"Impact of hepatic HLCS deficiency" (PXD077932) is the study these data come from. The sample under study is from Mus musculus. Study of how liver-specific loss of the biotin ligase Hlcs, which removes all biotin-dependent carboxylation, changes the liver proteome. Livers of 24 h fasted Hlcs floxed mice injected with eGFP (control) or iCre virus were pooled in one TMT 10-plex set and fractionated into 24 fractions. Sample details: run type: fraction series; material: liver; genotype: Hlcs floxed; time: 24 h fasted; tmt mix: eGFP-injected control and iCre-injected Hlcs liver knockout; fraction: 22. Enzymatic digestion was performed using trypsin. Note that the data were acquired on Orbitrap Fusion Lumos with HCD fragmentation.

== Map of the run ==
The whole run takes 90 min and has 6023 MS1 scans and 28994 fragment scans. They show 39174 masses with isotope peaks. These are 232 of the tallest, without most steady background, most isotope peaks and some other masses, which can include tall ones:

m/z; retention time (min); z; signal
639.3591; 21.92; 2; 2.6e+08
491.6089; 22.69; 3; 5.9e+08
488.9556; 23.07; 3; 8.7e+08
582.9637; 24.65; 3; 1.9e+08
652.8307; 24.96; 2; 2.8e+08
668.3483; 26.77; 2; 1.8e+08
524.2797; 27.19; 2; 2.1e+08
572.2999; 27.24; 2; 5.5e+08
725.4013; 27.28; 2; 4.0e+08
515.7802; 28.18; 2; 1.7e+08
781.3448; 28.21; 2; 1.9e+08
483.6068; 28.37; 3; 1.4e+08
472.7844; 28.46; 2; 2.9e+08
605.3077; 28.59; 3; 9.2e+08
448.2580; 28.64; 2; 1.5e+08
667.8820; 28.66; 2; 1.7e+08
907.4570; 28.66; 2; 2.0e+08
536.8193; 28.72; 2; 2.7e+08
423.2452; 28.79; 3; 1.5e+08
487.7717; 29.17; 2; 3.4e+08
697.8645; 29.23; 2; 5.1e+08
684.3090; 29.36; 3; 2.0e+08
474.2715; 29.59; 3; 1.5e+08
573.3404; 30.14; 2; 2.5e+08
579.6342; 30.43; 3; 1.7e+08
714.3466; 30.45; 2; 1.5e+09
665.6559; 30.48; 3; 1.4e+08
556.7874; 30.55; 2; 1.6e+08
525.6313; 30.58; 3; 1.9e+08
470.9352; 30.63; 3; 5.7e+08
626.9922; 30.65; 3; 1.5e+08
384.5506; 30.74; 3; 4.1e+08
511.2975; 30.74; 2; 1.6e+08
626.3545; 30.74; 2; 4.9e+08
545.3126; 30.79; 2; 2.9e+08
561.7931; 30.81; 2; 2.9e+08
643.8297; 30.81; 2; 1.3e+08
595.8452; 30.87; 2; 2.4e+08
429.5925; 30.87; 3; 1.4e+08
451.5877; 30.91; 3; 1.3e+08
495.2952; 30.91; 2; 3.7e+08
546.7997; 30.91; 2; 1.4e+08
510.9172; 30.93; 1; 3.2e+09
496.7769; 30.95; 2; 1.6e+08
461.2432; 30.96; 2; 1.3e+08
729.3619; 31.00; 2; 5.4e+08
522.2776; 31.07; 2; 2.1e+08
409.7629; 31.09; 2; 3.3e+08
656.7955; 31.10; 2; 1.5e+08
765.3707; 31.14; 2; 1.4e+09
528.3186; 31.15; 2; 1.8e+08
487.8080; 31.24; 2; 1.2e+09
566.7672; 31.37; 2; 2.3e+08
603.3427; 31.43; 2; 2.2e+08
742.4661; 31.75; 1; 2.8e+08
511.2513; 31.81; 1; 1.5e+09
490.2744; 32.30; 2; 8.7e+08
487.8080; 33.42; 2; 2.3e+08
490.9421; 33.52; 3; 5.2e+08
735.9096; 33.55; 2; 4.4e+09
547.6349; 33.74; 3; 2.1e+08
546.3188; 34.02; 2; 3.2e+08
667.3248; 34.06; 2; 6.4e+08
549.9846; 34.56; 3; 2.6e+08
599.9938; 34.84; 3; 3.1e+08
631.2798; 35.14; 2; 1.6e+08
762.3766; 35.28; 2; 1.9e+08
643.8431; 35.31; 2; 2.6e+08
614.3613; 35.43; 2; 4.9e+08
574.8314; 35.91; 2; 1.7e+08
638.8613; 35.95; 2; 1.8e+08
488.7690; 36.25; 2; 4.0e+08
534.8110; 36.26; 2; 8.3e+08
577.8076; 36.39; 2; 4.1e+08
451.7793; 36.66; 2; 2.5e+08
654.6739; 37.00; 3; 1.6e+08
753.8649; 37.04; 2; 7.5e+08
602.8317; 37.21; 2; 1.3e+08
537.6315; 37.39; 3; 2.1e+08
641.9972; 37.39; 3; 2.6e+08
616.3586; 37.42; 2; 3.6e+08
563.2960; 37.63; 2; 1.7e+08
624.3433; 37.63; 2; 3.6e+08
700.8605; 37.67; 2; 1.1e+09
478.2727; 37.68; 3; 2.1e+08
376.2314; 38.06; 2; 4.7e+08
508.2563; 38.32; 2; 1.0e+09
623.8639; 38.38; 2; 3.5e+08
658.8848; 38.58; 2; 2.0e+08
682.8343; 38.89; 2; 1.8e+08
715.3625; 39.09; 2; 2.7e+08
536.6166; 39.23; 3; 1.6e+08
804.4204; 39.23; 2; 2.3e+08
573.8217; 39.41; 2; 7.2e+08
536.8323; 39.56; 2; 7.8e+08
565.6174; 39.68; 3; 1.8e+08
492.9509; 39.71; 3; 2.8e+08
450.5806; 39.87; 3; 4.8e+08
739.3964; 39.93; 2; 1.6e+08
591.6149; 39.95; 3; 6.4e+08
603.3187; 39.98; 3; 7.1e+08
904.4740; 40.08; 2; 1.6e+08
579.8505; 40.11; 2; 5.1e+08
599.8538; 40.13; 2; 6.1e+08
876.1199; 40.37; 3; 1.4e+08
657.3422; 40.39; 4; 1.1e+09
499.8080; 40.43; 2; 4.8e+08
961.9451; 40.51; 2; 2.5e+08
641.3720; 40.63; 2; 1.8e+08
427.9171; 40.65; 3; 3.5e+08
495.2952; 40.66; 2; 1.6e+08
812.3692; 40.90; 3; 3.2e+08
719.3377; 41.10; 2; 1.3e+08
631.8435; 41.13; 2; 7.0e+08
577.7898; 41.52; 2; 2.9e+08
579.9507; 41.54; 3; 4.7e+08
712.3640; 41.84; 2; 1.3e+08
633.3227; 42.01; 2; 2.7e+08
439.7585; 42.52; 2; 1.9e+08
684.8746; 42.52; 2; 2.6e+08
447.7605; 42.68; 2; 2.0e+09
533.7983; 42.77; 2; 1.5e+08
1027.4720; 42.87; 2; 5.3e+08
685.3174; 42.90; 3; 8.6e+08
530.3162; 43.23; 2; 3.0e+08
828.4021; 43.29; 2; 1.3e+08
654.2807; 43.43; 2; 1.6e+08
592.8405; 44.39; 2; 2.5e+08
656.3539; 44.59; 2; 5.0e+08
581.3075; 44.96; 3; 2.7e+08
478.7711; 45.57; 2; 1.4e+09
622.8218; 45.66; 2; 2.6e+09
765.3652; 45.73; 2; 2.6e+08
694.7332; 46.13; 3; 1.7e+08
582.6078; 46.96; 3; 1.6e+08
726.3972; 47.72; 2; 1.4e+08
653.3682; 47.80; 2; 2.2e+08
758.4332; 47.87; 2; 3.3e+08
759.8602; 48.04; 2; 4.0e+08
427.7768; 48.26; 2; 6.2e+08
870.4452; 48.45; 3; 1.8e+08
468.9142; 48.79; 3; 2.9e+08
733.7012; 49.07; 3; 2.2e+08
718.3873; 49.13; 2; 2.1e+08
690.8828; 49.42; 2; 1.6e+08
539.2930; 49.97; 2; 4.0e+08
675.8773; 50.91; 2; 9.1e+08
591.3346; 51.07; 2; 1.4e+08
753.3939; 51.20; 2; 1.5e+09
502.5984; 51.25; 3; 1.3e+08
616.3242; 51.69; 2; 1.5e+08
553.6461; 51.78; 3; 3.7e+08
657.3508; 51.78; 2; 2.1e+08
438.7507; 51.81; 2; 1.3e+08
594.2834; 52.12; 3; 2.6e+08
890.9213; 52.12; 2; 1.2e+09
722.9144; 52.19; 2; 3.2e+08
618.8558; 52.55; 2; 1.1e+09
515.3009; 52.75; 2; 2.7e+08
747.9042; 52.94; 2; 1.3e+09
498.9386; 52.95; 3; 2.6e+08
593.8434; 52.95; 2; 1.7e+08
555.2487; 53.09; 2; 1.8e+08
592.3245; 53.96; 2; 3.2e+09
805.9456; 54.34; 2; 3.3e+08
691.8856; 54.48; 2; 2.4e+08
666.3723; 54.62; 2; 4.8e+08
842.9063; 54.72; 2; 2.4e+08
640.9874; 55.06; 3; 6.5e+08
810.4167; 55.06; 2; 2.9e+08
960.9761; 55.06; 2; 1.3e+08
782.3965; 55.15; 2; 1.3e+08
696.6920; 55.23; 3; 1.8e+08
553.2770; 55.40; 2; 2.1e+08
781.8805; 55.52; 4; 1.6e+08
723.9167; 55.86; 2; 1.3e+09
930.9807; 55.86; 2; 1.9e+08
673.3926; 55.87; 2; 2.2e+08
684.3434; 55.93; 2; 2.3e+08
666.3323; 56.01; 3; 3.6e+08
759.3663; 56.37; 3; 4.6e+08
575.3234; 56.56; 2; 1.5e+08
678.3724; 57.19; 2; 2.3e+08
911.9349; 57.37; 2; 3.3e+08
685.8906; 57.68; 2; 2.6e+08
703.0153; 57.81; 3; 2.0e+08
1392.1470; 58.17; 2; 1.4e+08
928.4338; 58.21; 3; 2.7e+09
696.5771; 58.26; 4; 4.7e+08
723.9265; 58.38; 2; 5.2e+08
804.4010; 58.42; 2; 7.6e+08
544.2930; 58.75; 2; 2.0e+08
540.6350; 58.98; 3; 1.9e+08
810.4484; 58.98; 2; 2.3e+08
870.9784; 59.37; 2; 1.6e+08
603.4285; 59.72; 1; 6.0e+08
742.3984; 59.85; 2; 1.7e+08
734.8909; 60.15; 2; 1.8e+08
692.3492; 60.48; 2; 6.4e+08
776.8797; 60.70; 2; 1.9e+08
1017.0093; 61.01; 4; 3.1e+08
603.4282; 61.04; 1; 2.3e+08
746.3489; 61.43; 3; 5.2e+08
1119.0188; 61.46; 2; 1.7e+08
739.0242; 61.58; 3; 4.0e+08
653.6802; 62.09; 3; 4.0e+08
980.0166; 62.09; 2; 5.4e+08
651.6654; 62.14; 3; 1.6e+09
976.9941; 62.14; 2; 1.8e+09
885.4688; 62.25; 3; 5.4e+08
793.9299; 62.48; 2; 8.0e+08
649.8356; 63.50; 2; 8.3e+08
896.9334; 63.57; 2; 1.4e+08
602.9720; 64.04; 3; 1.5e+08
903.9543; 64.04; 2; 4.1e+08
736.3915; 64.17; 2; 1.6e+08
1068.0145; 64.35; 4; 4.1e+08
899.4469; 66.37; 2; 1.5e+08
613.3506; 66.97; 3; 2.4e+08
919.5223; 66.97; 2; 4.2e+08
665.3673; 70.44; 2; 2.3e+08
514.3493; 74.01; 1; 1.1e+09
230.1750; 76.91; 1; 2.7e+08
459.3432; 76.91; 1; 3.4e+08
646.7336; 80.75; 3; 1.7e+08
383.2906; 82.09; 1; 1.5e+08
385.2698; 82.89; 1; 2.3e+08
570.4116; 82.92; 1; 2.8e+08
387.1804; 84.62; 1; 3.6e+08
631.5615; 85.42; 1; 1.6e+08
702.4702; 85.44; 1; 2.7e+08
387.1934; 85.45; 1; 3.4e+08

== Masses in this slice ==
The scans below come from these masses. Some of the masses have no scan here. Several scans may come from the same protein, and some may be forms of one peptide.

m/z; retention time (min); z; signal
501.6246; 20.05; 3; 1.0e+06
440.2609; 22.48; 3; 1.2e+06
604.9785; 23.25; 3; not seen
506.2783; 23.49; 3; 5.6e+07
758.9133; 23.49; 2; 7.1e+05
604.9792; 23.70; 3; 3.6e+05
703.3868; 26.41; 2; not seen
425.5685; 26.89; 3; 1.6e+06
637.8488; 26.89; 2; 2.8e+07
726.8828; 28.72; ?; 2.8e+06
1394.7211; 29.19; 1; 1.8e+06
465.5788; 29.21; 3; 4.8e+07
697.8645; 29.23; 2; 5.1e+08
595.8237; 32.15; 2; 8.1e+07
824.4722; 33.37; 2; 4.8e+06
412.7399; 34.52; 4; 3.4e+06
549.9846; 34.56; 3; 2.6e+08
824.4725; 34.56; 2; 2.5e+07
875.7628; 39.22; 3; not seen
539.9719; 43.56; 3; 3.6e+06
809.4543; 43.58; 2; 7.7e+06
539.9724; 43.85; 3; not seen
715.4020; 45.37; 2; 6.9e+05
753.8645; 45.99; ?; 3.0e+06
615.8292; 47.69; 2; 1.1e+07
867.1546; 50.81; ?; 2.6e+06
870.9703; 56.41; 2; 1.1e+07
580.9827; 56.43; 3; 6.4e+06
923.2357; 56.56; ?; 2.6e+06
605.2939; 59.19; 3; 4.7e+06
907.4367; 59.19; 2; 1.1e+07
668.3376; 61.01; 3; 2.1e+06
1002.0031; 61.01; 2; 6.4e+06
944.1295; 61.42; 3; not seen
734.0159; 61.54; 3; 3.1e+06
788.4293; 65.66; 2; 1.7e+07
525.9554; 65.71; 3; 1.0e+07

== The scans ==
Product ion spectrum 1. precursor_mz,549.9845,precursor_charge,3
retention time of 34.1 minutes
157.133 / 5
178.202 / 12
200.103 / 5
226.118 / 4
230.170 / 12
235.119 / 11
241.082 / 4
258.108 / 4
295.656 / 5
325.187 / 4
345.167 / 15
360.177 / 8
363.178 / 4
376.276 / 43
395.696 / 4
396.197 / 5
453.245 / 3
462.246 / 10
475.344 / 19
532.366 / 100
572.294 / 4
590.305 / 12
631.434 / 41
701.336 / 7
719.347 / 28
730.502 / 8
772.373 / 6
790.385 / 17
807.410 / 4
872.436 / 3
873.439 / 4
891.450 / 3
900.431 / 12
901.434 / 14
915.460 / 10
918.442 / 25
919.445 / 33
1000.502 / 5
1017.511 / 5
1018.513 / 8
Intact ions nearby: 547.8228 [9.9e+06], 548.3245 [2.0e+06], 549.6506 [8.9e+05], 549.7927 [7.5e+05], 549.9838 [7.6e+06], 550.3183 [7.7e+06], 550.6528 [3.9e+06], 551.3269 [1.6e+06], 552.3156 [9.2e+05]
Assignment: HPQVQEAQVVGVK(tmt) (99%)
Matched peaks: 532.366 [y3], 376.276 [y1], 631.434 [y4], 719.347 [b6], 918.442 [b8], 475.344 [y2], 790.385 [b7], 345.167 [b3-18], 230.170 [whole tag], 900.431 [b8-18], 590.305 [b5], 235.119 [b2], 462.246 [b4], 730.502 [y5], 360.177 [b6^2], 701.336 [b6-18], 772.373 [b7-18], 1017.511 [b9], 200.103 [AQ internal], 295.656 [b5^2], 363.178 [b3], 395.696 [b7^2], 226.118 [PQ internal], 572.294 [b5-18], 325.187 [PQV internal], 258.108 [QE internal], 453.245 [PQVQ internal]

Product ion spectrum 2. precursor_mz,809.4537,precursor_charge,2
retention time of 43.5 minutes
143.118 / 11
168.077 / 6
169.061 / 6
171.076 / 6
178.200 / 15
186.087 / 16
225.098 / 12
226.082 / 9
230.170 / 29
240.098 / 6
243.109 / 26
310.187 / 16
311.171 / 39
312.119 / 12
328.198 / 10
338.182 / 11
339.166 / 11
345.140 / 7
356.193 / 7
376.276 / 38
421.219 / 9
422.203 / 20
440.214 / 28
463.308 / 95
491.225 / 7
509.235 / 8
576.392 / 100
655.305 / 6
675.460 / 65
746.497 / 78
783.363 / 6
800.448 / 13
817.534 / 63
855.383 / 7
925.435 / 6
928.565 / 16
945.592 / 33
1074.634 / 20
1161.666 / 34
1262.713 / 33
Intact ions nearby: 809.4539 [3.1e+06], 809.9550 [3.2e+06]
Assignment: QGGITSEQAAVISK(tmt) (99%)
Matched peaks: 576.392 [y3], 463.308 [y2], 746.497 [y5], 675.460 [y4], 817.534 [y6], 376.276 [y1], 1161.666 [y9], 1262.713 [y10], 945.592 [y7], 230.170 [whole tag], 440.214 [b5-17], 243.109 [b3], 1074.634 [y8], 928.565 [y7-17], 186.087 [b2], 800.448 [prec-18^2], 225.098 [b3-18], 339.166 [b4-17], 338.182 [b4-18], 328.198 [a4], 226.082 [b3-17], 855.383 [b9-17], 345.140 [SEQ internal], 356.193 [b4], 925.435 [b10-18], 655.305 [b7-18], 169.061 [b2-17], 783.363 [b8-18], 168.077 [b2-18]

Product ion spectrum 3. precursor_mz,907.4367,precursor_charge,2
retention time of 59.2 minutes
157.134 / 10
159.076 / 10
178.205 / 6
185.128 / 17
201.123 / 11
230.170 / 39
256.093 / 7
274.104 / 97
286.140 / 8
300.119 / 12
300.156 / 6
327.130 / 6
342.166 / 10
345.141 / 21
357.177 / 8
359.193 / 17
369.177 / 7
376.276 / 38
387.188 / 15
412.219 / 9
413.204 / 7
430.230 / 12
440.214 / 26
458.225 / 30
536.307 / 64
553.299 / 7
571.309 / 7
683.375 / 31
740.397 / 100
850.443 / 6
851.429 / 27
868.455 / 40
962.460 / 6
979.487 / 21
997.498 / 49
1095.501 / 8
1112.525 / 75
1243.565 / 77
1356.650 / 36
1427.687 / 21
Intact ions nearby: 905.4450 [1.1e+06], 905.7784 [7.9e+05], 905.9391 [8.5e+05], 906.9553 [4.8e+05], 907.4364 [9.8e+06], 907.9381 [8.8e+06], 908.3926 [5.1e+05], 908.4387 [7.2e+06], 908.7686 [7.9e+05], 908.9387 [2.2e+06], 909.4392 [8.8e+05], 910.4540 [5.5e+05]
Assignment: TGDIALMDEQGFC(cam)K(tmt) (99%)
Matched peaks: 740.397 [y4], 274.104 [b3], 1243.565 [y8], 1112.525 [y7], 536.307 [y2], 997.498 [y6], 868.455 [y5], 230.170 [whole tag], 376.276 [y1], 1356.650 [y9], 683.375 [y3], 458.225 [b5], 851.429 [y5-17], 440.214 [b5-18], 979.487 [y6-18], 1427.687 [y10], 359.193 [a4], 185.128 [IA internal], 387.188 [b4], 430.230 [a5], 159.076 [b2], 157.134 [IA-28 internal], 286.140 [GDI internal], 1095.501 [y7-17], 357.177 [GDIA internal], 571.309 [b6], 369.177 [b4-18], 256.093 [b3-18], 553.299 [b6-18], 300.156 [DIA internal]

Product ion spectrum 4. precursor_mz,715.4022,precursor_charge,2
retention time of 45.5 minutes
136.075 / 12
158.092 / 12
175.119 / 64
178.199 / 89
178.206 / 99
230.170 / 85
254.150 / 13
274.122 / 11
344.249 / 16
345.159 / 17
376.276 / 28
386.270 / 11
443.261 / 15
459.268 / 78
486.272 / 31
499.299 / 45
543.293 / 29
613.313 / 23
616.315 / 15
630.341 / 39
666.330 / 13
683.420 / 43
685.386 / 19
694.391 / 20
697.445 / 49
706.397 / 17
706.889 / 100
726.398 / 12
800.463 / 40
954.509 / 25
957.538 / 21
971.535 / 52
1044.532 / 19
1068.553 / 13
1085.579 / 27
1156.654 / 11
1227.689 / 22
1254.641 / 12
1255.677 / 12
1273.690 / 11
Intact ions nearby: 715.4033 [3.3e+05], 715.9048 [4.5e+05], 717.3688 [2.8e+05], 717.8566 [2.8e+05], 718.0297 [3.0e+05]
Assignment: (tmt)-REDLLN(deam)NVAR (99%)
Matched peaks: 706.889 [prec-17^2], 230.170 [whole tag], 459.268 [y4], 175.119 [y1], 971.535 [b6], 800.463 [y7], 630.341 [b3], 486.272 [b6^2], 543.293 [b7^2], 1085.579 [b7], 954.509 [b6-17], 613.313 [b3-17], 1227.689 [a9], 1044.532 [y9], 706.397 [prec-18^2], 1068.553 [b7-17], 1255.677 [b9], 726.398 [b4-17], 158.092 [y1-17], 386.270 [b1]

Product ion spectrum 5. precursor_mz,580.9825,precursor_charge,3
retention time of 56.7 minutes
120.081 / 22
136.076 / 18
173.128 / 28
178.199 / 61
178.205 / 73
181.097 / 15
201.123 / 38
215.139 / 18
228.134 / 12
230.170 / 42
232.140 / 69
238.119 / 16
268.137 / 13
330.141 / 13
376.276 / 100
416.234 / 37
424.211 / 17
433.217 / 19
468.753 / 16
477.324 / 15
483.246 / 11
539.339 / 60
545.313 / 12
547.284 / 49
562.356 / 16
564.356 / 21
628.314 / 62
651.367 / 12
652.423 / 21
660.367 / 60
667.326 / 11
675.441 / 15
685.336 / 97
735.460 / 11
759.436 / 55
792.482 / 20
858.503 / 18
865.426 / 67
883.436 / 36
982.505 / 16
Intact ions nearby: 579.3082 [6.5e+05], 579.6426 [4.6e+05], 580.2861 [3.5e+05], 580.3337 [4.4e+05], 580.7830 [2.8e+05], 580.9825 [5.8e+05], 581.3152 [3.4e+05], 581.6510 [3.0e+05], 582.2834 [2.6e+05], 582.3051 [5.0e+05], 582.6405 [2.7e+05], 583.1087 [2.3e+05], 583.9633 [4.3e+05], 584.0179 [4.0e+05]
Assignment: (tmt)-DAPDGPTVVLTVDGR (99%)
Matched peaks: 685.336 [b5], 232.140 [y2], 865.426 [b7-18], 628.314 [b4], 660.367 [y6], 759.436 [y7], 547.284 [y5], 230.170 [whole tag], 201.123 [TV internal], 416.234 [b2], 883.436 [b7], 173.128 [TV-28 internal], 215.139 [LT internal], 858.503 [y8], 982.505 [b8], 330.141 [y3-17], 667.326 [b5-18]

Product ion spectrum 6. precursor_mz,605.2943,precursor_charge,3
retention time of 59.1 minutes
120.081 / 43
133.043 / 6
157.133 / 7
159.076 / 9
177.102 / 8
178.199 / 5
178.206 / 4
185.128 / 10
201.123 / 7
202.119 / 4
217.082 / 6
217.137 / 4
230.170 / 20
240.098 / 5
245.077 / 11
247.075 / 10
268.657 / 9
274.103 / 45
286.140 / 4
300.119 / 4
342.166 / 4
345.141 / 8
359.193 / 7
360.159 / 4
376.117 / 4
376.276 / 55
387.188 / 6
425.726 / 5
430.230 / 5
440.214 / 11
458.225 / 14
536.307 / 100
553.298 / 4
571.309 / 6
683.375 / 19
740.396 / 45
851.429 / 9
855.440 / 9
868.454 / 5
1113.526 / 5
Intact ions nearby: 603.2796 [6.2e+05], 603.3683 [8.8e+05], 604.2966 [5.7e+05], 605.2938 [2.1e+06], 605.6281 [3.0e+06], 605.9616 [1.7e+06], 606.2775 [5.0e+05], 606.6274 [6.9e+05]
Same neutral mass as scan 3, in a different charge state and at about the same time. Shared peaks include that scan's b4, b5, b6, y1, y2, y3, y4 and y5.
Assignment: TGDIALMDEQGFC(cam)K(tmt) (99%)
Matched peaks: 536.307 [y2], 376.276 [y1], 740.396 [y4], 274.103 [b3], 120.081 [F immonium], 230.170 [whole tag], 683.375 [y3], 458.225 [b5], 440.214 [b5-18], 245.077 [DE internal], 247.075 [MD internal], 185.128 [IA internal], 851.429 [y5-17], 159.076 [b2], 268.657 [y2^2], 359.193 [a4], 157.133 [IA-28 internal], 133.043 [C(cam) immonium], 571.309 [b6], 217.082 [DE-28 internal], 387.188 [b4], 868.454 [y5], 430.230 [a5], 376.117 [MDE internal], 553.298 [b6-18], 360.159 [LMD internal], 286.140 [GDI internal]

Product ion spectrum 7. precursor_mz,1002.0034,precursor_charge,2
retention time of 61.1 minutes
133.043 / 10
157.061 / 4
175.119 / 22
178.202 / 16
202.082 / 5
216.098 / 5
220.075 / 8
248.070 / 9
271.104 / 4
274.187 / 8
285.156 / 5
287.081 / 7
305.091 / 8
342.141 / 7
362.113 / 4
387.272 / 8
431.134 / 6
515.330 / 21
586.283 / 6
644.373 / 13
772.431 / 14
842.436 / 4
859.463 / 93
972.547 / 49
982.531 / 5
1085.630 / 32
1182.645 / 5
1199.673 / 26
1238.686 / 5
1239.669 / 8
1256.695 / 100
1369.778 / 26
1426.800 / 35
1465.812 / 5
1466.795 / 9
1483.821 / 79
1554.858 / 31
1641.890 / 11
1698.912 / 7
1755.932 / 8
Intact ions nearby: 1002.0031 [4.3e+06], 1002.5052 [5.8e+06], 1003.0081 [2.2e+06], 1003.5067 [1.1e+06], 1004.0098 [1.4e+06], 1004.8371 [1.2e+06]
Assignment: C(cam)SGGSAGGLGNLISQEQLVR (99%)
Matched peaks: 1256.695 [y11], 859.463 [y7], 1483.821 [y14], 972.547 [y8], 1426.800 [y13], 1085.630 [y9], 1554.858 [y15], 1199.673 [y10], 1369.778 [y12], 175.119 [y1], 515.330 [y4], 772.431 [y6], 644.373 [y5], 1641.890 [y16], 133.043 [a1], 248.070 [b2], 1466.795 [y14-17], 274.187 [y2], 220.075 [a2], 1239.669 [y11-17], 305.091 [b3], 387.272 [y3], 1755.932 [y18], 287.081 [b3-18], 1698.912 [y17], 431.134 [b5-18], 285.156 [LGN internal], 202.082 [SGG internal], 1238.686 [y11-18], 1465.812 [y14-18], 1182.645 [y10-17], 216.098 [SQ internal], 842.436 [y7-17], 362.113 [b4]

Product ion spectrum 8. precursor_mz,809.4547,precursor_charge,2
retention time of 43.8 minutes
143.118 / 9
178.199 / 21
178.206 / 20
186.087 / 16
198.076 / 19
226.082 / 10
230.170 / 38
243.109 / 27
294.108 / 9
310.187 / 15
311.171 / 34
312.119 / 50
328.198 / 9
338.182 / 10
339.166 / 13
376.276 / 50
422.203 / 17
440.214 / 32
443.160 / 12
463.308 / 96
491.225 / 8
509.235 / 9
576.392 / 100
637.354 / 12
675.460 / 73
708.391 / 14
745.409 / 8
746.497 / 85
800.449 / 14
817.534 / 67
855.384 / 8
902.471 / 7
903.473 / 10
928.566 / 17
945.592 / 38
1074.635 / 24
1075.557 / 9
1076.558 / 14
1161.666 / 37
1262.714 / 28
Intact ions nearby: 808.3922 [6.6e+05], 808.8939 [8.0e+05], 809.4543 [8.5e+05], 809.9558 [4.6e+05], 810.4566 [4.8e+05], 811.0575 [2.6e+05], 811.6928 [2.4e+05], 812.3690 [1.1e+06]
The same precursor as scan 2 and at about the same time. Shared peaks include that scan's y3, y4, y5, y6, y7, y8, y9 and y10.
Assignment: QGGITSEQAAVISK(tmt) (99%)
Matched peaks: 576.392 [y3], 463.308 [y2], 746.497 [y5], 675.460 [y4], 817.534 [y6], 376.276 [y1], 230.170 [whole tag], 945.592 [y7], 1161.666 [y9], 440.214 [b5-17], 1262.714 [y10], 243.109 [b3], 1074.635 [y8], 928.566 [y7-17], 186.087 [b2], 800.449 [prec-18^2], 339.166 [b4-17], 226.082 [b3-17], 338.182 [b4-18], 855.384 [b9-17]

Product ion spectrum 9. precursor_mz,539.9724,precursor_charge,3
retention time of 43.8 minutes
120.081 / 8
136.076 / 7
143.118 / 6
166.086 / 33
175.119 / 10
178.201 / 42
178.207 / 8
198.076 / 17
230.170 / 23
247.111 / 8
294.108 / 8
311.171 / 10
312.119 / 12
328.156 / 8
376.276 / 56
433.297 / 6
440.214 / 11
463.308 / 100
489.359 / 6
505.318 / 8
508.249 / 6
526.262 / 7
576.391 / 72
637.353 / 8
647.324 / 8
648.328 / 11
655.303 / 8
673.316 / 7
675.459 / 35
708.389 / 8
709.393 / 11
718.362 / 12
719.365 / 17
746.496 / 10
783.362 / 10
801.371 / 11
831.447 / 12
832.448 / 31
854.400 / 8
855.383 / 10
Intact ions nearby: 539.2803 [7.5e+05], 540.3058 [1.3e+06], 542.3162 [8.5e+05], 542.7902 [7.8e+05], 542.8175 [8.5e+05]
Same neutral mass as scan 8, in a different charge state and at about the same time. Shared peaks include scan 8's y1, y2, y3, y4 and y5.
Assignment: QGGITSEQAAVISK(tmt) (99%)
Matched peaks: 463.308 [y2], 576.391 [y3], 376.276 [y1], 675.459 [y4], 230.170 [whole tag], 440.214 [b5-17], 801.371 [b8], 746.496 [y5], 783.362 [b8-18], 855.383 [b9-17], 655.303 [b7-18], 854.400 [b9-18], 526.262 [b6-18], 673.316 [b7]

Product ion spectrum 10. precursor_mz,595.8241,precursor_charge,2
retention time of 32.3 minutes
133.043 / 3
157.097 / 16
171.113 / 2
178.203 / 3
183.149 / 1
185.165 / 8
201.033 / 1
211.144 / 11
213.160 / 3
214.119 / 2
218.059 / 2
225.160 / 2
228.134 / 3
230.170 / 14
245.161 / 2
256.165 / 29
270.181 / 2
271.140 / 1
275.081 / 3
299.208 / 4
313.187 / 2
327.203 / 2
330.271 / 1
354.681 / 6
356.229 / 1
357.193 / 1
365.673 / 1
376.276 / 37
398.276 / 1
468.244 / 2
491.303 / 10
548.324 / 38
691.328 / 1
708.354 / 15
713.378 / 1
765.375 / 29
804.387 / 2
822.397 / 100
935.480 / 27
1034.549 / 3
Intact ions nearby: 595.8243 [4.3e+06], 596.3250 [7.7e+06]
Assignment: GVVLGGC(cam)GDK(tmt) (99%)
Matched peaks: 822.397 [y6], 548.324 [y3], 376.276 [y1], 765.375 [y5], 256.165 [b3], 935.480 [y7], 157.097 [b2], 708.354 [y4], 230.170 [whole tag], 491.303 [y2], 185.165 [VL-28 internal], 275.081 [GGC(cam) internal], 213.160 [VL internal], 133.043 [C(cam) immonium], 1034.549 [y8], 228.134 [LGG internal], 171.113 [LG internal], 327.203 [VLGG internal], 218.059 [GC(cam) internal], 270.181 [VLG internal], 468.244 [y7^2], 804.387 [y6-18], 691.328 [y4-17]

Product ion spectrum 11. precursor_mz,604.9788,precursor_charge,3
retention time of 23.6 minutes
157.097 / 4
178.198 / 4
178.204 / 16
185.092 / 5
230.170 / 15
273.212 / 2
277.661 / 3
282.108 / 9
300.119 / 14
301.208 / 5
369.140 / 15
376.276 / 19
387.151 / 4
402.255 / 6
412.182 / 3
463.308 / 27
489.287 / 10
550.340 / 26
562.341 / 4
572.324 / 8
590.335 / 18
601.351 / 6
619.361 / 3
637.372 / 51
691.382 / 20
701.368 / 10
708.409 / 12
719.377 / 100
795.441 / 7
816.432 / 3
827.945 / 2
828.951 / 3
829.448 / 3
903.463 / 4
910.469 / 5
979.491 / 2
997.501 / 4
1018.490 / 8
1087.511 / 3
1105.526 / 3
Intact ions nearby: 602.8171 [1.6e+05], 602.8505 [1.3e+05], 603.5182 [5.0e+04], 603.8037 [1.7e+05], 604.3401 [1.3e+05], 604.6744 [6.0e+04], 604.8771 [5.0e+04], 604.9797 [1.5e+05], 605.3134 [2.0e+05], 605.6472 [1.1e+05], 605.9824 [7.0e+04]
Assignment: (tmt)-ATSTEPSN(deam)SASSSK(tmt) (99%)
Matched peaks: 719.377 [b5], 637.372 [y4], 463.308 [y2], 550.340 [y3], 691.382 [y5-17], 376.276 [y1], 590.335 [b4], 230.170 [whole tag], 300.119 [PSN(deam) internal], 708.409 [y5], 701.368 [b5-18], 489.287 [b3], 282.108 [PSN(deam)-18 internal], 572.324 [b4-18], 1018.490 [b8], 795.441 [y6], 402.255 [b2], 910.469 [y7], 185.092 [PS internal], 301.208 [b1], 562.341 [a4], 997.501 [y8], 387.151 [PSN(deam)S internal], 157.097 [PS-28 internal], 903.463 [b7], 1087.511 [b9-18], 619.361 [y4-18], 1105.526 [b9], 816.432 [b6], 979.491 [y8-18], 273.212 [a1]

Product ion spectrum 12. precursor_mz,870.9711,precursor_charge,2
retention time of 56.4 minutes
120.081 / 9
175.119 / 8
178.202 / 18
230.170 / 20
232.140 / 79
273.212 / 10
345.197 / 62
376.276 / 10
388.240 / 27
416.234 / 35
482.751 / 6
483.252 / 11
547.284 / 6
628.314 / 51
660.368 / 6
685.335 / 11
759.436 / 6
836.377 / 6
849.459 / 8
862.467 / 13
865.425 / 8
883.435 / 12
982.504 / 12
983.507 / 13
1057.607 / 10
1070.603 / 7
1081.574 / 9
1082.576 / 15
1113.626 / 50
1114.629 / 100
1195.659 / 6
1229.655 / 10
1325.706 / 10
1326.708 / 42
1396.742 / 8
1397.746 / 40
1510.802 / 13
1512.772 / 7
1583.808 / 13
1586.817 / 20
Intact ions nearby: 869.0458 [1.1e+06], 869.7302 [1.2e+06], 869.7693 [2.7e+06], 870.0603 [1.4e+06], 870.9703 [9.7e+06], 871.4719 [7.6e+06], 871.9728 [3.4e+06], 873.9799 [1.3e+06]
The same neutral mass as scan 5, in a different charge state and at about the same time. Recurring here: scan 5's b4, b5, b7, b8, y2, y5, y6 and y7.
Assignment: (tmt)-DAPDGPTVVLTVDGR (99%)
Matched peaks: 232.140 [y2], 345.197 [b1], 628.314 [b4], 1113.626 [y11], 416.234 [b2], 388.240 [a2], 230.170 [whole tag], 983.507 [b8 13C], 982.504 [b8], 883.435 [b7], 685.335 [b5], 1325.706 [y13], 1081.574 [b9], 1396.742 [y14], 175.119 [y1], 865.425 [b7-18], 759.436 [y7], 547.284 [y5], 660.368 [y6]

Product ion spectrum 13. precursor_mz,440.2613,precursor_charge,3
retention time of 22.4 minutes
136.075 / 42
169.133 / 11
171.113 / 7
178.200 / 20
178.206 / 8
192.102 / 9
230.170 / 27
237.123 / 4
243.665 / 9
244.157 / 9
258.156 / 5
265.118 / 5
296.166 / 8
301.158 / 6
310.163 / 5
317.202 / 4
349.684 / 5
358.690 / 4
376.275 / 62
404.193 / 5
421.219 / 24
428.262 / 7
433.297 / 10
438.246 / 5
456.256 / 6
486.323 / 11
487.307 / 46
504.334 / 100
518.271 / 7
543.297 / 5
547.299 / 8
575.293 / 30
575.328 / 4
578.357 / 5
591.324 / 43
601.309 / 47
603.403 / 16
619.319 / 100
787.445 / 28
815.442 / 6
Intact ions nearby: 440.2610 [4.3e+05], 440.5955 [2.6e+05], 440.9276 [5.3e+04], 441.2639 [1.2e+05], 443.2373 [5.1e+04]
Assignment: YTRPTPVQK(tmt) (99%)
Matched peaks: 504.334 [y2], 619.319 [b5], 376.275 [y1], 601.309 [b5-18], 487.307 [y2-17], 591.324 [a5], 136.075 [Y immonium], 787.445 [a7], 230.170 [whole tag], 421.219 [b3], 603.403 [y3], 486.323 [y2-18], 244.157 [y2-17^2], 518.271 [b4], 815.442 [b7], 301.158 [b5-18^2], 456.256 [TRPT internal], 578.357 [y8^2], 310.163 [b5^2], 404.193 [b3-17], 265.118 [b2], 349.684 [b6-18^2], 258.156 [TR internal], 237.123 [a2], 358.690 [b6^2]

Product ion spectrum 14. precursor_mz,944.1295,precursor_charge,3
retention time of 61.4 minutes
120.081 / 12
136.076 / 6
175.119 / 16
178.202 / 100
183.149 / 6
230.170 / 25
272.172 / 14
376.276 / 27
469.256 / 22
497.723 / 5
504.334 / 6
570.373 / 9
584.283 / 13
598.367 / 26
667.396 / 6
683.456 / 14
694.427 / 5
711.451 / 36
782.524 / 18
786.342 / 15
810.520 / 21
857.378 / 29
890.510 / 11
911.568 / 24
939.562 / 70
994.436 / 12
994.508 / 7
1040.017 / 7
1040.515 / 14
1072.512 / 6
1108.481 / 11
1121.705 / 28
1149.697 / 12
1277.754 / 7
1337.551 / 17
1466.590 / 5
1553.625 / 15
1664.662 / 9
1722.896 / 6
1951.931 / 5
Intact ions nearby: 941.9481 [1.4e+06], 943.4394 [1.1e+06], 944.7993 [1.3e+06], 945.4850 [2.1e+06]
Assignment: RTVAGIIVEPIQSEGGDNHASDDFFR (99%)
Matched peaks: 939.562 [b9], 711.451 [b7], 857.378 [y7], 1121.705 [a11], 598.367 [b6], 911.568 [a9], 469.256 [y3], 810.520 [b8], 782.524 [a8], 1337.551 [y12], 175.119 [y1], 786.342 [y6], 1553.625 [y14], 683.456 [a7], 584.283 [y4], 994.436 [y8], 1149.697 [b11], 120.081 [F immonium], 1108.481 [y9], 570.373 [a6], 1664.662 [y15-17], 1277.754 [b12], 1722.896 [b17], 497.723 [y8^2], 1466.590 [y13], 694.427 [b7-17]

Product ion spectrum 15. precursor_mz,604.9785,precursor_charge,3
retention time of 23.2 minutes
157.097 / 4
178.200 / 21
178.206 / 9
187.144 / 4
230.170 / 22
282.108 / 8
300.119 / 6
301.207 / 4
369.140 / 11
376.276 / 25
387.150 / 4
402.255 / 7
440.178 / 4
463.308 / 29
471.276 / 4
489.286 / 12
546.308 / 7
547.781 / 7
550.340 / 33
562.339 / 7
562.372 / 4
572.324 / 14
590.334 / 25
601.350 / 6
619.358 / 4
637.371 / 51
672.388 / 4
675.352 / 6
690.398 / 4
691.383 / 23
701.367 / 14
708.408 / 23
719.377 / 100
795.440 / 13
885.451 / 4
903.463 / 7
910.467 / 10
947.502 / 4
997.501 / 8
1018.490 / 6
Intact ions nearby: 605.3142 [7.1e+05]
Same precursor as scan 11 and at about the same time. Recurring here: that scan's y1, y2, y3, y4, y5, y6, y7 and y8.
Assignment: (tmt)-ATSTEPSN(deam)SASSSK(tmt) (99%)
Matched peaks: 719.377 [b5], 637.371 [y4], 550.340 [y3], 463.308 [y2], 590.334 [b4], 376.276 [y1], 708.408 [y5], 691.383 [y5-17], 230.170 [whole tag], 572.324 [b4-18], 701.367 [b5-18], 795.440 [y6], 489.286 [b3], 910.467 [y7], 282.108 [PSN(deam)-18 internal], 997.501 [y8], 547.781 [y9^2], 402.255 [b2], 562.339 [a4], 903.463 [b7], 1018.490 [b8], 300.119 [PSN(deam) internal], 619.358 [y4-18], 471.276 [b3-18], 387.150 [PSN(deam)S internal], 301.207 [b1], 690.398 [y5-18], 885.451 [b7-18]

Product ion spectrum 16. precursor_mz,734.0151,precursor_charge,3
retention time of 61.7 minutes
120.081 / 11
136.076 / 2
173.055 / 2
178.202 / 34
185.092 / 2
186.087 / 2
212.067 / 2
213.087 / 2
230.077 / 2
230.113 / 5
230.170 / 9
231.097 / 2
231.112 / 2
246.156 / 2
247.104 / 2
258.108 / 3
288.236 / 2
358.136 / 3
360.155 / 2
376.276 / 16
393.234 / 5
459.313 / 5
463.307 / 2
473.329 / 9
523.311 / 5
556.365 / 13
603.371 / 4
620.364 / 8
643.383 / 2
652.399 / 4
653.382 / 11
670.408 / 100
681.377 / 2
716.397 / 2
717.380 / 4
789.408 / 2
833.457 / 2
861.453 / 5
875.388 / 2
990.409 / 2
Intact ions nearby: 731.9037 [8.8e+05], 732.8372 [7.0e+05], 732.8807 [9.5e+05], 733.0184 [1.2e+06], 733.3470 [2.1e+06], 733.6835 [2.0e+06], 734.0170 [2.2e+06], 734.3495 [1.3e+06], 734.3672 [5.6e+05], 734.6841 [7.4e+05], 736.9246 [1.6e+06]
Assignment: (tmt)-YPLEEFTTDN(deam)QQEEAR (45%); or (tmt)-YPLEEFTTDNQQ(deam)EEAR (10%); or (tmt)-YPLEEFTTDNQ(deam)QEEAR (10%)
Matched peaks (top candidate): 120.081 [F immonium], 230.170 [whole tag], 393.234 [b1], 861.453 [b5], 603.371 [b3], 990.409 [y8], 136.076 [Y immonium], 875.388 [y7], 833.457 [a5], 246.156 [y2]

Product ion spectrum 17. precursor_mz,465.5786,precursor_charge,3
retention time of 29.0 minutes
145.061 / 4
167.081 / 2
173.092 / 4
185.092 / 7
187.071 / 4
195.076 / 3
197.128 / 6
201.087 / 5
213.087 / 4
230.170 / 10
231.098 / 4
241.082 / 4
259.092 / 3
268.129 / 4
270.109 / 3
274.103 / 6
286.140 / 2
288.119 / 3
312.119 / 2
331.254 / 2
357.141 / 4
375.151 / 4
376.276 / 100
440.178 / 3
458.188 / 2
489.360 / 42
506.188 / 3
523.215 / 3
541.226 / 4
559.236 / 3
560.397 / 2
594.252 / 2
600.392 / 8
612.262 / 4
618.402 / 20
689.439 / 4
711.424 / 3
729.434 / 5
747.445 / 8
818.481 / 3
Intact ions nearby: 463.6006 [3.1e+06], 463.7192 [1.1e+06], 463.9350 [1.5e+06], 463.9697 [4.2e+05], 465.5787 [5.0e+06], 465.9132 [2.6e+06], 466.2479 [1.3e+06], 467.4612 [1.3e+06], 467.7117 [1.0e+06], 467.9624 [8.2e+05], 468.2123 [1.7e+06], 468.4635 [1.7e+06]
Assignment: SGETTTAEEIK(tmt) (99%)
Matched peaks: 376.276 [y1], 489.360 [y2], 618.402 [y3], 230.170 [whole tag], 747.445 [y4], 600.392 [y3-18], 274.103 [b3], 729.434 [y4-18], 201.087 [AE internal], 213.087 [ET-18 internal], 145.061 [b2], 173.092 [TA internal], 357.141 [b4-18], 375.151 [b4], 187.071 [GE internal], 241.082 [EE-18 internal], 231.098 [ET internal], 818.481 [y5], 270.109 [GET-18 internal], 259.092 [EE internal], 288.119 [GET internal], 559.236 [b6-18], 458.188 [b5-18]

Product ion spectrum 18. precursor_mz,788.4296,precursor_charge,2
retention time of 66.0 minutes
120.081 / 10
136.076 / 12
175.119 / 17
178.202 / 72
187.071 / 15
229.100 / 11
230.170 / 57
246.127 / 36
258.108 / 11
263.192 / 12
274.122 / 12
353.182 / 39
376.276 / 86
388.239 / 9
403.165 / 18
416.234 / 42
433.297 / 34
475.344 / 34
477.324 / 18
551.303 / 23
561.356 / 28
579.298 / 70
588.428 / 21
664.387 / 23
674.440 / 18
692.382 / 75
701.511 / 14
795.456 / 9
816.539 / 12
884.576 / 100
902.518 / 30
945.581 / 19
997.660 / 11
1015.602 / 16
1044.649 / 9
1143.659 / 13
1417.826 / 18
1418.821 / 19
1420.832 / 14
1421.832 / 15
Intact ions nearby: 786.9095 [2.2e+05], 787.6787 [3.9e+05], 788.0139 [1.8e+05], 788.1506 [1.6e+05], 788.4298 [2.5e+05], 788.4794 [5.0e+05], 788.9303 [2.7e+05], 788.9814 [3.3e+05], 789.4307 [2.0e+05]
Assignment: C(cam)LEEVEDLIVK(tmt) (99%)
Matched peaks: 376.276 [y1], 230.170 [whole tag], 246.127 [a2], 475.344 [y2], 588.428 [y3], 945.581 [y6], 403.165 [b3], 701.511 [y4], 274.122 [b2], 816.539 [y5], 1044.649 [y7]

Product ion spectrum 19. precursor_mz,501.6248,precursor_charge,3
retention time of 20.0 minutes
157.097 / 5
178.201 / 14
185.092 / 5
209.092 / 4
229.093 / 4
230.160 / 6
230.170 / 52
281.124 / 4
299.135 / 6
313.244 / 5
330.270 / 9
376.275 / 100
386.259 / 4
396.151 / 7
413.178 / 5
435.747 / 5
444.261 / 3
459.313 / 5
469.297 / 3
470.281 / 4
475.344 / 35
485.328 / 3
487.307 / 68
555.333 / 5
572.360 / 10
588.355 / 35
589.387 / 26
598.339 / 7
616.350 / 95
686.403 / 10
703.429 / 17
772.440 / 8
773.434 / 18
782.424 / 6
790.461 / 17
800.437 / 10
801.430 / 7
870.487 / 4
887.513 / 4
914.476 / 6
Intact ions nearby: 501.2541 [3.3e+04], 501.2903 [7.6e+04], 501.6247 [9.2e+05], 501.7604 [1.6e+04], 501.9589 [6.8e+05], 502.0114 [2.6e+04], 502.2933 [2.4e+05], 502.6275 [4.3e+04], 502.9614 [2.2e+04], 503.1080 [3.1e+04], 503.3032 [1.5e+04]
Assignment: (tmt)-KEEPSNNVK(tmt) (75%); or K(tmt)EEPSNNVK(tmt) (20%)
Matched peaks (top candidate): 376.275 [y1], 616.350 [b3], 487.307 [b2], 230.170 [whole tag], 475.344 [y2], 588.355 [a3], 589.387 [y3], 773.434 [y5-17], 703.429 [y4], 790.461 [y5], 800.437 [b5], 572.360 [y3-17], 686.403 [y4-17], 330.270 [a1], 772.440 [a5], 598.339 [b3-18], 782.424 [b5-18], 299.135 [PSN internal], 914.476 [b6], 185.092 [PS internal], 157.097 [PS-28 internal], 435.747 [y6-17^2], 413.178 [PSNN internal], 459.313 [a2], 870.487 [y6-17], 887.513 [y6], 281.124 [PSN-18 internal], 229.093 [NN internal], 470.281 [b2-17], 444.261 [y6^2], 469.297 [b2-18]

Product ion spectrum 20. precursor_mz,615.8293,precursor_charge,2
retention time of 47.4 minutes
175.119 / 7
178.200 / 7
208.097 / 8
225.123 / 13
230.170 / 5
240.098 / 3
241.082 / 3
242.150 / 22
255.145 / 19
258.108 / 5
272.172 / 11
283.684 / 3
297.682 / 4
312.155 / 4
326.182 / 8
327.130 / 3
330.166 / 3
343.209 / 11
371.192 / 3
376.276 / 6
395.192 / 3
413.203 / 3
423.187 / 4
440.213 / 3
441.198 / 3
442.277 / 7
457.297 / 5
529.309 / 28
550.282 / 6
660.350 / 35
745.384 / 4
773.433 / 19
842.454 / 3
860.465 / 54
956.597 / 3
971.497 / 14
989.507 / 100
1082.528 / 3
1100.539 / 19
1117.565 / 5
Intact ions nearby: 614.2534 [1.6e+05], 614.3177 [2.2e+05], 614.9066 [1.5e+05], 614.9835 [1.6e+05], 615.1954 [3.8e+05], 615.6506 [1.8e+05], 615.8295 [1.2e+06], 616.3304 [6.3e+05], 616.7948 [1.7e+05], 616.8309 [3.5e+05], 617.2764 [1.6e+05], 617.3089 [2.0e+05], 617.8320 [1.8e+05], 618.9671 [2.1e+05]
Assignment: LQESLMSVAPR (99%)
Matched peaks: 989.507 [y9], 860.465 [y8], 660.350 [y6], 529.309 [y5], 242.150 [b2], 773.433 [y7], 255.145 [y2-17], 1100.539 [y10-17], 971.497 [y9-18], 225.123 [b2-17], 272.172 [y2], 343.209 [y3], 326.182 [y3-17], 175.119 [y1], 442.277 [y4], 550.282 [y10-18^2], 258.108 [QE internal], 1117.565 [y10], 312.155 [ESL-18 internal], 240.098 [QE-18 internal], 441.198 [b4-17], 371.192 [b3], 330.166 [ESL internal], 842.454 [y8-18], 440.213 [b4-18]

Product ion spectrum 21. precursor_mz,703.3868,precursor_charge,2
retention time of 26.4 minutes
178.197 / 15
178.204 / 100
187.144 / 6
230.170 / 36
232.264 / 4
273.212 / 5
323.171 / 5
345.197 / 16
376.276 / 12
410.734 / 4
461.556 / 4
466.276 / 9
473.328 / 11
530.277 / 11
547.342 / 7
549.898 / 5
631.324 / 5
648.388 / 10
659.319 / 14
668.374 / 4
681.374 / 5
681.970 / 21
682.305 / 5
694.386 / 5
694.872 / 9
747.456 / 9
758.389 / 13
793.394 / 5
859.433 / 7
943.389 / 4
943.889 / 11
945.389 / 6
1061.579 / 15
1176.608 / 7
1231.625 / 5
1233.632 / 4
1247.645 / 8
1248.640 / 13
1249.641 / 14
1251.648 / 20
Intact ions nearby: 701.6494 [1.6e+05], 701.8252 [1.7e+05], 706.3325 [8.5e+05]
Assignment: (tmt)-DGQEVTGNK(tmt) (99%)
Matched peaks: 230.170 [whole tag], 345.197 [b1], 1061.579 [y8], 659.319 [b4], 758.389 [b5], 376.276 [y1], 530.277 [b3], 648.388 [y4], 747.456 [y5], 694.872 [prec-17^2], 859.433 [b6], 547.342 [y3], 631.324 [a4], 694.386 [prec-18^2]

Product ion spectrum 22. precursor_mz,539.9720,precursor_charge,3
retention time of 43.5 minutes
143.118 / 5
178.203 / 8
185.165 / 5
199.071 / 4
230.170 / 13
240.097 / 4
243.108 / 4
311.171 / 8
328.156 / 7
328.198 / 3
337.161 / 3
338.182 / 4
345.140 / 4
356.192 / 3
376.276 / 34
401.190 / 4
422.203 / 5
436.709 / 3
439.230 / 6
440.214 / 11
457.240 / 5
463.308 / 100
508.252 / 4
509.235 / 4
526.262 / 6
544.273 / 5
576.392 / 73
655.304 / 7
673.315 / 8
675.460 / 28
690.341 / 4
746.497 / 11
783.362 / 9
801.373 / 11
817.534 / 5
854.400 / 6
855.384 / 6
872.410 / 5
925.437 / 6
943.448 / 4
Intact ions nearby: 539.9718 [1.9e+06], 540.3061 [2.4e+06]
The same neutral mass as scan 8, at another charge and at about the same time. The peaks in common include scan 8's b3, y1, y2, y3, y4, y5 and y6.
Assignment: QGGITSEQAAVISK(tmt) (99%)
Matched peaks: 463.308 [y2], 576.392 [y3], 376.276 [y1], 675.460 [y4], 230.170 [whole tag], 746.497 [y5], 801.373 [b8], 440.214 [b5-17], 783.362 [b8-18], 673.315 [b7], 655.304 [b7-18], 526.262 [b6-18], 925.437 [b10-18], 855.384 [b9-17], 439.230 [b5-18], 854.400 [b9-18], 872.410 [b9], 817.534 [y6], 457.240 [b5], 544.273 [b6], 943.448 [b10], 243.108 [b3], 345.140 [SEQ internal], 338.182 [b4-18], 356.192 [b4], 328.198 [a4]

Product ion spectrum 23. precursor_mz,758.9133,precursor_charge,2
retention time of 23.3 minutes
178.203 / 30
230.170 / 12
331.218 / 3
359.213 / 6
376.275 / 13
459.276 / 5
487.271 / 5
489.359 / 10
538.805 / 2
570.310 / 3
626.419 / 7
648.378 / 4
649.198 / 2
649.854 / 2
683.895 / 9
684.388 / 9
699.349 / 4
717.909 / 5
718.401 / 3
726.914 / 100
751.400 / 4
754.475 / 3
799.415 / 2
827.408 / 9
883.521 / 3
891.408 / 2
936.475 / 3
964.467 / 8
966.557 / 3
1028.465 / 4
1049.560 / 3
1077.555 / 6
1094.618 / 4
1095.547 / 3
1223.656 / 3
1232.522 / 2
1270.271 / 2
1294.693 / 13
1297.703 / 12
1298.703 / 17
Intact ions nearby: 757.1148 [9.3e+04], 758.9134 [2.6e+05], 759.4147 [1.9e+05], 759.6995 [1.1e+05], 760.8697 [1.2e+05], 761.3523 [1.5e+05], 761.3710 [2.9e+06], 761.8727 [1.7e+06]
Assignment: (tmt)-EQM(ox)EQHLK(tmt) (99%)
Matched peaks: 726.914 [prec-64^2], 376.275 [y1], 230.170 [whole tag], 489.359 [y2], 827.408 [b5-64], 964.467 [b6-64], 626.419 [y3], 359.213 [b1], 1077.555 [b7-64], 487.271 [b2], 459.276 [a2], 699.349 [b4-64], 1028.465 [b6], 1094.618 [y7-64], 331.218 [a1], 570.310 [b3-64], 883.521 [y5], 754.475 [y4], 966.557 [y6-64], 891.408 [b5]

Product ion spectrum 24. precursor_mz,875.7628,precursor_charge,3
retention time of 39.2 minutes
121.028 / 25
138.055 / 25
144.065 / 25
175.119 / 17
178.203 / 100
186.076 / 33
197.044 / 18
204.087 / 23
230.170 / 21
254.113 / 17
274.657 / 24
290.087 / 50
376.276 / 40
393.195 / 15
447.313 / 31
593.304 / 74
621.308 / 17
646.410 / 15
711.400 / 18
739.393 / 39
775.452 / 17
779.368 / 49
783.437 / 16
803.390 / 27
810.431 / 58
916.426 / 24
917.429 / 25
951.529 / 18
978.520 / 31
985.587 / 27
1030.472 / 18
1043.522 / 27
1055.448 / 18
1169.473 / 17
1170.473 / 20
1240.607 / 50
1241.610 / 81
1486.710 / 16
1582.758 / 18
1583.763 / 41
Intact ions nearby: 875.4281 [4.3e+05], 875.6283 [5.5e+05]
Assignment: (tmt)-M(ox)GPQGSAPAPSSAPLNHGEPSSFR with an M+1 precursor (90%)
Matched peaks: 1241.610 [y11 13C], 593.304 [y5], 810.431 [b7-64], 1240.607 [y11], 779.368 [y7], 1583.763 [y15 13C], 739.393 [b6-64], 978.520 [b9-64], 803.390 [b6], 917.429 [y8 13C], 916.426 [y8], 230.170 [whole tag], 1030.472 [y9], 1582.758 [y15], 175.119 [y1]

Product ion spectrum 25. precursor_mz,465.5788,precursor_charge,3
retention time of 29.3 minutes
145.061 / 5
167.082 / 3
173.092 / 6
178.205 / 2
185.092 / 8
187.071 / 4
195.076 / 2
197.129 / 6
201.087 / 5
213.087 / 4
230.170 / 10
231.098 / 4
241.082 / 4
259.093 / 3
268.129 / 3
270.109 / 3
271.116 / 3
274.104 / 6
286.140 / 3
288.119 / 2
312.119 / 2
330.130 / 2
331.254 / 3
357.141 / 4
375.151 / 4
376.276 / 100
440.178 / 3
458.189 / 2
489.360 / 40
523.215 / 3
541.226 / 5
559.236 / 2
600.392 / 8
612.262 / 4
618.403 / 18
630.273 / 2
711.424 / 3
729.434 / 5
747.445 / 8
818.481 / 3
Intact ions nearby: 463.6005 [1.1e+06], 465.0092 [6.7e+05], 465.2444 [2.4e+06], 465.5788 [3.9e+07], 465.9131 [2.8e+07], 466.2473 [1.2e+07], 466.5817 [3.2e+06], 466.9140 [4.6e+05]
Same precursor as scan 17 and at about the same time. Shared peaks include scan 17's b2, b3, b4, y1, y2, y3, y4 and y5.
Assignment: SGETTTAEEIK(tmt) (99%)
Matched peaks: 376.276 [y1], 489.360 [y2], 618.403 [y3], 230.170 [whole tag], 600.392 [y3-18], 747.445 [y4], 274.104 [b3], 173.092 [TA internal], 145.061 [b2], 201.087 [AE internal], 729.434 [y4-18], 187.071 [GE internal], 213.087 [ET-18 internal], 357.141 [b4-18], 231.098 [ET internal], 241.082 [EE-18 internal], 375.151 [b4], 259.093 [EE internal], 818.481 [y5], 270.109 [GET-18 internal], 330.130 [AEE internal], 312.119 [AEE-18 internal], 458.189 [b5-18], 559.236 [b6-18], 630.273 [b7-18], 288.119 [GET internal]

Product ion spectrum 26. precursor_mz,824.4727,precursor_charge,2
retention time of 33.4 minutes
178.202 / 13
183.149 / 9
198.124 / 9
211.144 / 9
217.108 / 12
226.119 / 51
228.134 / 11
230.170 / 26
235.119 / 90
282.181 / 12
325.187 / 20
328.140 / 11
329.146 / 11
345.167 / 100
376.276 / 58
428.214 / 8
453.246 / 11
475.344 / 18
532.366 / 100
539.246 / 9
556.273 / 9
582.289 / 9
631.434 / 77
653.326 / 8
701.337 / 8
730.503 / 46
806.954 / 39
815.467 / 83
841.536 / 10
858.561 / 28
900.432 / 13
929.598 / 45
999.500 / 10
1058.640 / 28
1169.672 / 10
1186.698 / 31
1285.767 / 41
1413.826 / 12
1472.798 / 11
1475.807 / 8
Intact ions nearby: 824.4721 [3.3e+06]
Same neutral mass as scan 1, at another charge. Shared peaks include that scan's b2, y1, y2, y3, y4 and y5.
Assignment: HPQVQEAQVVGVK(tmt) (99%)
Matched peaks: 345.167 [b3-18], 532.366 [y3], 235.119 [b2], 815.467 [prec-18^2], 631.434 [y4], 376.276 [y1], 226.119 [PQ internal], 730.503 [y5], 929.598 [y7], 1285.767 [y10], 1186.698 [y9], 1058.640 [y8], 858.561 [y6], 230.170 [whole tag], 325.187 [PQV internal], 475.344 [y2], 900.432 [b8-18], 1413.826 [y11], 217.108 [b2-18], 453.246 [PQVQ internal], 228.134 [QV internal], 329.146 [QEA internal], 841.536 [y6-17], 999.500 [b9-18], 1169.672 [y9-17], 582.289 [PQVQE internal], 198.124 [PQ-28 internal], 701.337 [b6-18], 428.214 [VQEA internal], 653.326 [PQVQEA internal]

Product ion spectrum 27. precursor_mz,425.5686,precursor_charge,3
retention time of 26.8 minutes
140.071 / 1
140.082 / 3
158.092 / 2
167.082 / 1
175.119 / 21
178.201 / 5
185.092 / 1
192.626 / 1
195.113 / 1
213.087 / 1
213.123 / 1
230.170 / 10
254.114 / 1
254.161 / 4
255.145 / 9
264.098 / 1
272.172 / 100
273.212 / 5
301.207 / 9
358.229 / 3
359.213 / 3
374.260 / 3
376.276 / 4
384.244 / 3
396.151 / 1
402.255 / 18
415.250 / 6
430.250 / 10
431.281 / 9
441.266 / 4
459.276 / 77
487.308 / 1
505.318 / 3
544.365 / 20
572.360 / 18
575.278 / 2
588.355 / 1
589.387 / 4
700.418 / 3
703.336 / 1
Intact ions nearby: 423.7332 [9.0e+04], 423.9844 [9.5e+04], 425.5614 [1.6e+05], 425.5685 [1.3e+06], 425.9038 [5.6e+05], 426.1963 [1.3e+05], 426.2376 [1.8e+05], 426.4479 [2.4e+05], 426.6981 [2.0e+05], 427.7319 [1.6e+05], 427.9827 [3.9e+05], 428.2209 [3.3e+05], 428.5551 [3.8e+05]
Assignment: (tmt)-ATGLQTSDPR (99%)
Matched peaks: 272.172 [y2], 459.276 [b3], 175.119 [y1], 544.365 [a4], 402.255 [b2], 572.360 [b4], 230.170 [whole tag], 255.145 [y2-17], 301.207 [b1], 431.281 [a3], 273.212 [a1], 441.266 [b3-18], 254.161 [y2-18], 700.418 [b5], 384.244 [b2-18], 374.260 [a2], 158.092 [y1-17], 575.278 [y5], 185.092 [DP-28 internal], 213.087 [DP internal], 703.336 [y6]

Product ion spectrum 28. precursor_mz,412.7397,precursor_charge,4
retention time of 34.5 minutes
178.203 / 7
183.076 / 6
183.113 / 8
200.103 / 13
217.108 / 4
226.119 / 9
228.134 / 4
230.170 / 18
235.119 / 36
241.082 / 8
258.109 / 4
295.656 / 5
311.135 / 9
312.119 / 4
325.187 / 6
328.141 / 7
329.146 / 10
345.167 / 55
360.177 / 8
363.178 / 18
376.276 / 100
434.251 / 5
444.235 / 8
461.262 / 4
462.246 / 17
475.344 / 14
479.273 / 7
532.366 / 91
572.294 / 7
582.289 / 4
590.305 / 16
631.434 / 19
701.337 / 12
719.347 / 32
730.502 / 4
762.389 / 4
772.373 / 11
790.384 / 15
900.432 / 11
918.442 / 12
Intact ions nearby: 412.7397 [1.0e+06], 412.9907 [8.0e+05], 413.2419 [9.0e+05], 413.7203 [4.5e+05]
The same neutral mass as scan 26, in a different charge state. Recurring here: that scan's b2, y1, y2, y3, y4 and y5.
Assignment: HPQVQEAQVVGVK(tmt) (99%)
Matched peaks: 376.276 [y1], 532.366 [y3], 345.167 [b3-18], 235.119 [b2], 719.347 [b6], 631.434 [y4], 230.170 [whole tag], 363.178 [b3], 462.246 [b4], 590.305 [b5], 790.384 [b7], 475.344 [y2], 200.103 [AQ internal], 918.442 [b8], 701.337 [b6-18], 772.373 [b7-18], 900.432 [b8-18], 329.146 [QEA internal], 226.119 [PQ internal], 311.135 [QEA-18 internal], 444.235 [b4-18], 360.177 [b6^2], 572.294 [b5-18], 325.187 [PQV internal], 434.251 [a4], 295.656 [b5^2], 217.108 [b2-18], 730.502 [y5], 582.289 [PQVQE internal], 258.109 [QE internal], 228.134 [QV internal], 762.389 [a7]

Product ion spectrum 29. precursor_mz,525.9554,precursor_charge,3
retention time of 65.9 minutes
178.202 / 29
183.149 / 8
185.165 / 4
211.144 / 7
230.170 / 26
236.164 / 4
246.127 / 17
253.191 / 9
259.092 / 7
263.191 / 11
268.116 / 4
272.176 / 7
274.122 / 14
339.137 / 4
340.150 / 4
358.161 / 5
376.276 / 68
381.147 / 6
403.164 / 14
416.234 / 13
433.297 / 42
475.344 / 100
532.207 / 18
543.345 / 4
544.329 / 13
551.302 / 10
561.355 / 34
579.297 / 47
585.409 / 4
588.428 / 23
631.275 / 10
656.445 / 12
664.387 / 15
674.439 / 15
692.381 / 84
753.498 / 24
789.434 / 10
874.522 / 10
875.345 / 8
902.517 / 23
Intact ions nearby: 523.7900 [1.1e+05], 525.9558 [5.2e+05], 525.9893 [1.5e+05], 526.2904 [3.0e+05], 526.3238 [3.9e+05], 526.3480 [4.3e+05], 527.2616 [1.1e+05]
Same neutral mass as scan 18, in a different charge state and at about the same time. Shared peaks include that scan's b2, b3, y1, y2 and y3.
Assignment: C(cam)LEEVEDLIVK(tmt) (99%)
Matched peaks: 475.344 [y2], 376.276 [y1], 230.170 [whole tag], 588.428 [y3], 532.207 [b4], 246.127 [a2], 403.164 [b3], 274.122 [b2], 631.275 [b5], 875.345 [b7], 358.161 [EEV internal], 340.150 [EEV-18 internal]

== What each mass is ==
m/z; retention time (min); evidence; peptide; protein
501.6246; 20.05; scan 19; (tmt)-KEEPSNNVK(tmt) (site uncertain); Kpnb1
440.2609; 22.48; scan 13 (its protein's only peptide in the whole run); YTRPTPVQK(tmt); D1Pas1 (or a close relative) (rests on one peptide)
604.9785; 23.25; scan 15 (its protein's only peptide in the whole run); (tmt)-ATSTEPSN(deam)SASSSK(tmt); Ubxn4 (rests on one peptide)
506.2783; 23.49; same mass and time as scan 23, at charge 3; (tmt)-EQM(ox)EQHLK(tmt); Acsf2
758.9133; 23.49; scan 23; (tmt)-EQM(ox)EQHLK(tmt); Acsf2
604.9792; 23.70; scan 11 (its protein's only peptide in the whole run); (tmt)-ATSTEPSN(deam)SASSSK(tmt); Ubxn4 (rests on one peptide)
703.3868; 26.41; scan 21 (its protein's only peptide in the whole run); (tmt)-DGQEVTGNK(tmt); Arhgap6 (rests on one peptide)
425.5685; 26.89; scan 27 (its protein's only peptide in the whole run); (tmt)-ATGLQTSDPR; Gls2 (rests on one peptide)
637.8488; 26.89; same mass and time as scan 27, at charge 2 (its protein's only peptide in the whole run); (tmt)-ATGLQTSDPR; Gls2 (rests on one peptide)
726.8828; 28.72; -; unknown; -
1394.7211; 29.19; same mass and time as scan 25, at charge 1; SGETTTAEEIK(tmt); Acsf2
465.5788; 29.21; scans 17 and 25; SGETTTAEEIK(tmt); Acsf2
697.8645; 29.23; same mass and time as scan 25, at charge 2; SGETTTAEEIK(tmt); Acsf2
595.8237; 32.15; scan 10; GVVLGGC(cam)GDK(tmt); Abat
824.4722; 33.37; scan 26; HPQVQEAQVVGVK(tmt); Acsf2
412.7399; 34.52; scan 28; HPQVQEAQVVGVK(tmt); Acsf2
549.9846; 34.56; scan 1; HPQVQEAQVVGVK(tmt); Acsf2
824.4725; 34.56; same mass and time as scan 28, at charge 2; HPQVQEAQVVGVK(tmt); Acsf2
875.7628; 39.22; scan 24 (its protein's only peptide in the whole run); (tmt)-M(ox)GPQGSAPAPSSAPLNHGEPSSFR with an M+1 precursor; Ctdp1 (rests on one peptide)
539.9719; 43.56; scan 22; QGGITSEQAAVISK(tmt); Commd1
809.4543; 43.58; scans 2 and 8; QGGITSEQAAVISK(tmt); Commd1
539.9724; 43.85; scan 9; QGGITSEQAAVISK(tmt); Commd1
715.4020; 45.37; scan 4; (tmt)-REDLLN(deam)NVAR; Abat
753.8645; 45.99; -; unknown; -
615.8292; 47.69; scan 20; LQESLMSVAPR; Abat
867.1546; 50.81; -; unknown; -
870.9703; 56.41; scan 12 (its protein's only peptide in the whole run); (tmt)-DAPDGPTVVLTVDGR; F12 (rests on one peptide)
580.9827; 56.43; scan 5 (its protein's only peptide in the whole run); (tmt)-DAPDGPTVVLTVDGR; F12 (rests on one peptide)
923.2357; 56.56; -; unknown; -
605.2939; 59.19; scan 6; TGDIALMDEQGFC(cam)K(tmt); Acsf2
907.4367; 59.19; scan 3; TGDIALMDEQGFC(cam)K(tmt); Acsf2
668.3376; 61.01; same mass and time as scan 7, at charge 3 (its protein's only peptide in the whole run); C(cam)SGGSAGGLGNLISQEQLVR; Gpam (rests on one peptide)
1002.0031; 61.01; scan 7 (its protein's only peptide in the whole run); C(cam)SGGSAGGLGNLISQEQLVR; Gpam (rests on one peptide)
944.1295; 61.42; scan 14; RTVAGIIVEPIQSEGGDNHASDDFFR; Abat
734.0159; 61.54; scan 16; (tmt)-YPLEEFTTDN(deam)QQEEAR (only a guess); Abat, if the peptide is right
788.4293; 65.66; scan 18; C(cam)LEEVEDLIVK(tmt); Abat
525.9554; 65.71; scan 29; C(cam)LEEVEDLIVK(tmt); Abat

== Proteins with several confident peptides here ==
- Scans 1, 3, 6, 17, 23, 25, 26 and 28: 4 peptides of Medium-chain acyl-CoA ligase ACSF2, mitochondrial (Acsf2, Q8VCW8). These scans cover residues 491-504, 532-544, 560-570 and 607-614 of its 615 residues.
- Scans 4, 10, 14, 18, 20 and 29: 5 peptides of 4-aminobutyrate aminotransferase, mitochondrial (Abat, P61922). These scans cover residues 143-153, 269-279, 285-310, 401-410 and 461-470 of its 500 residues. Scan 16 may belong here too.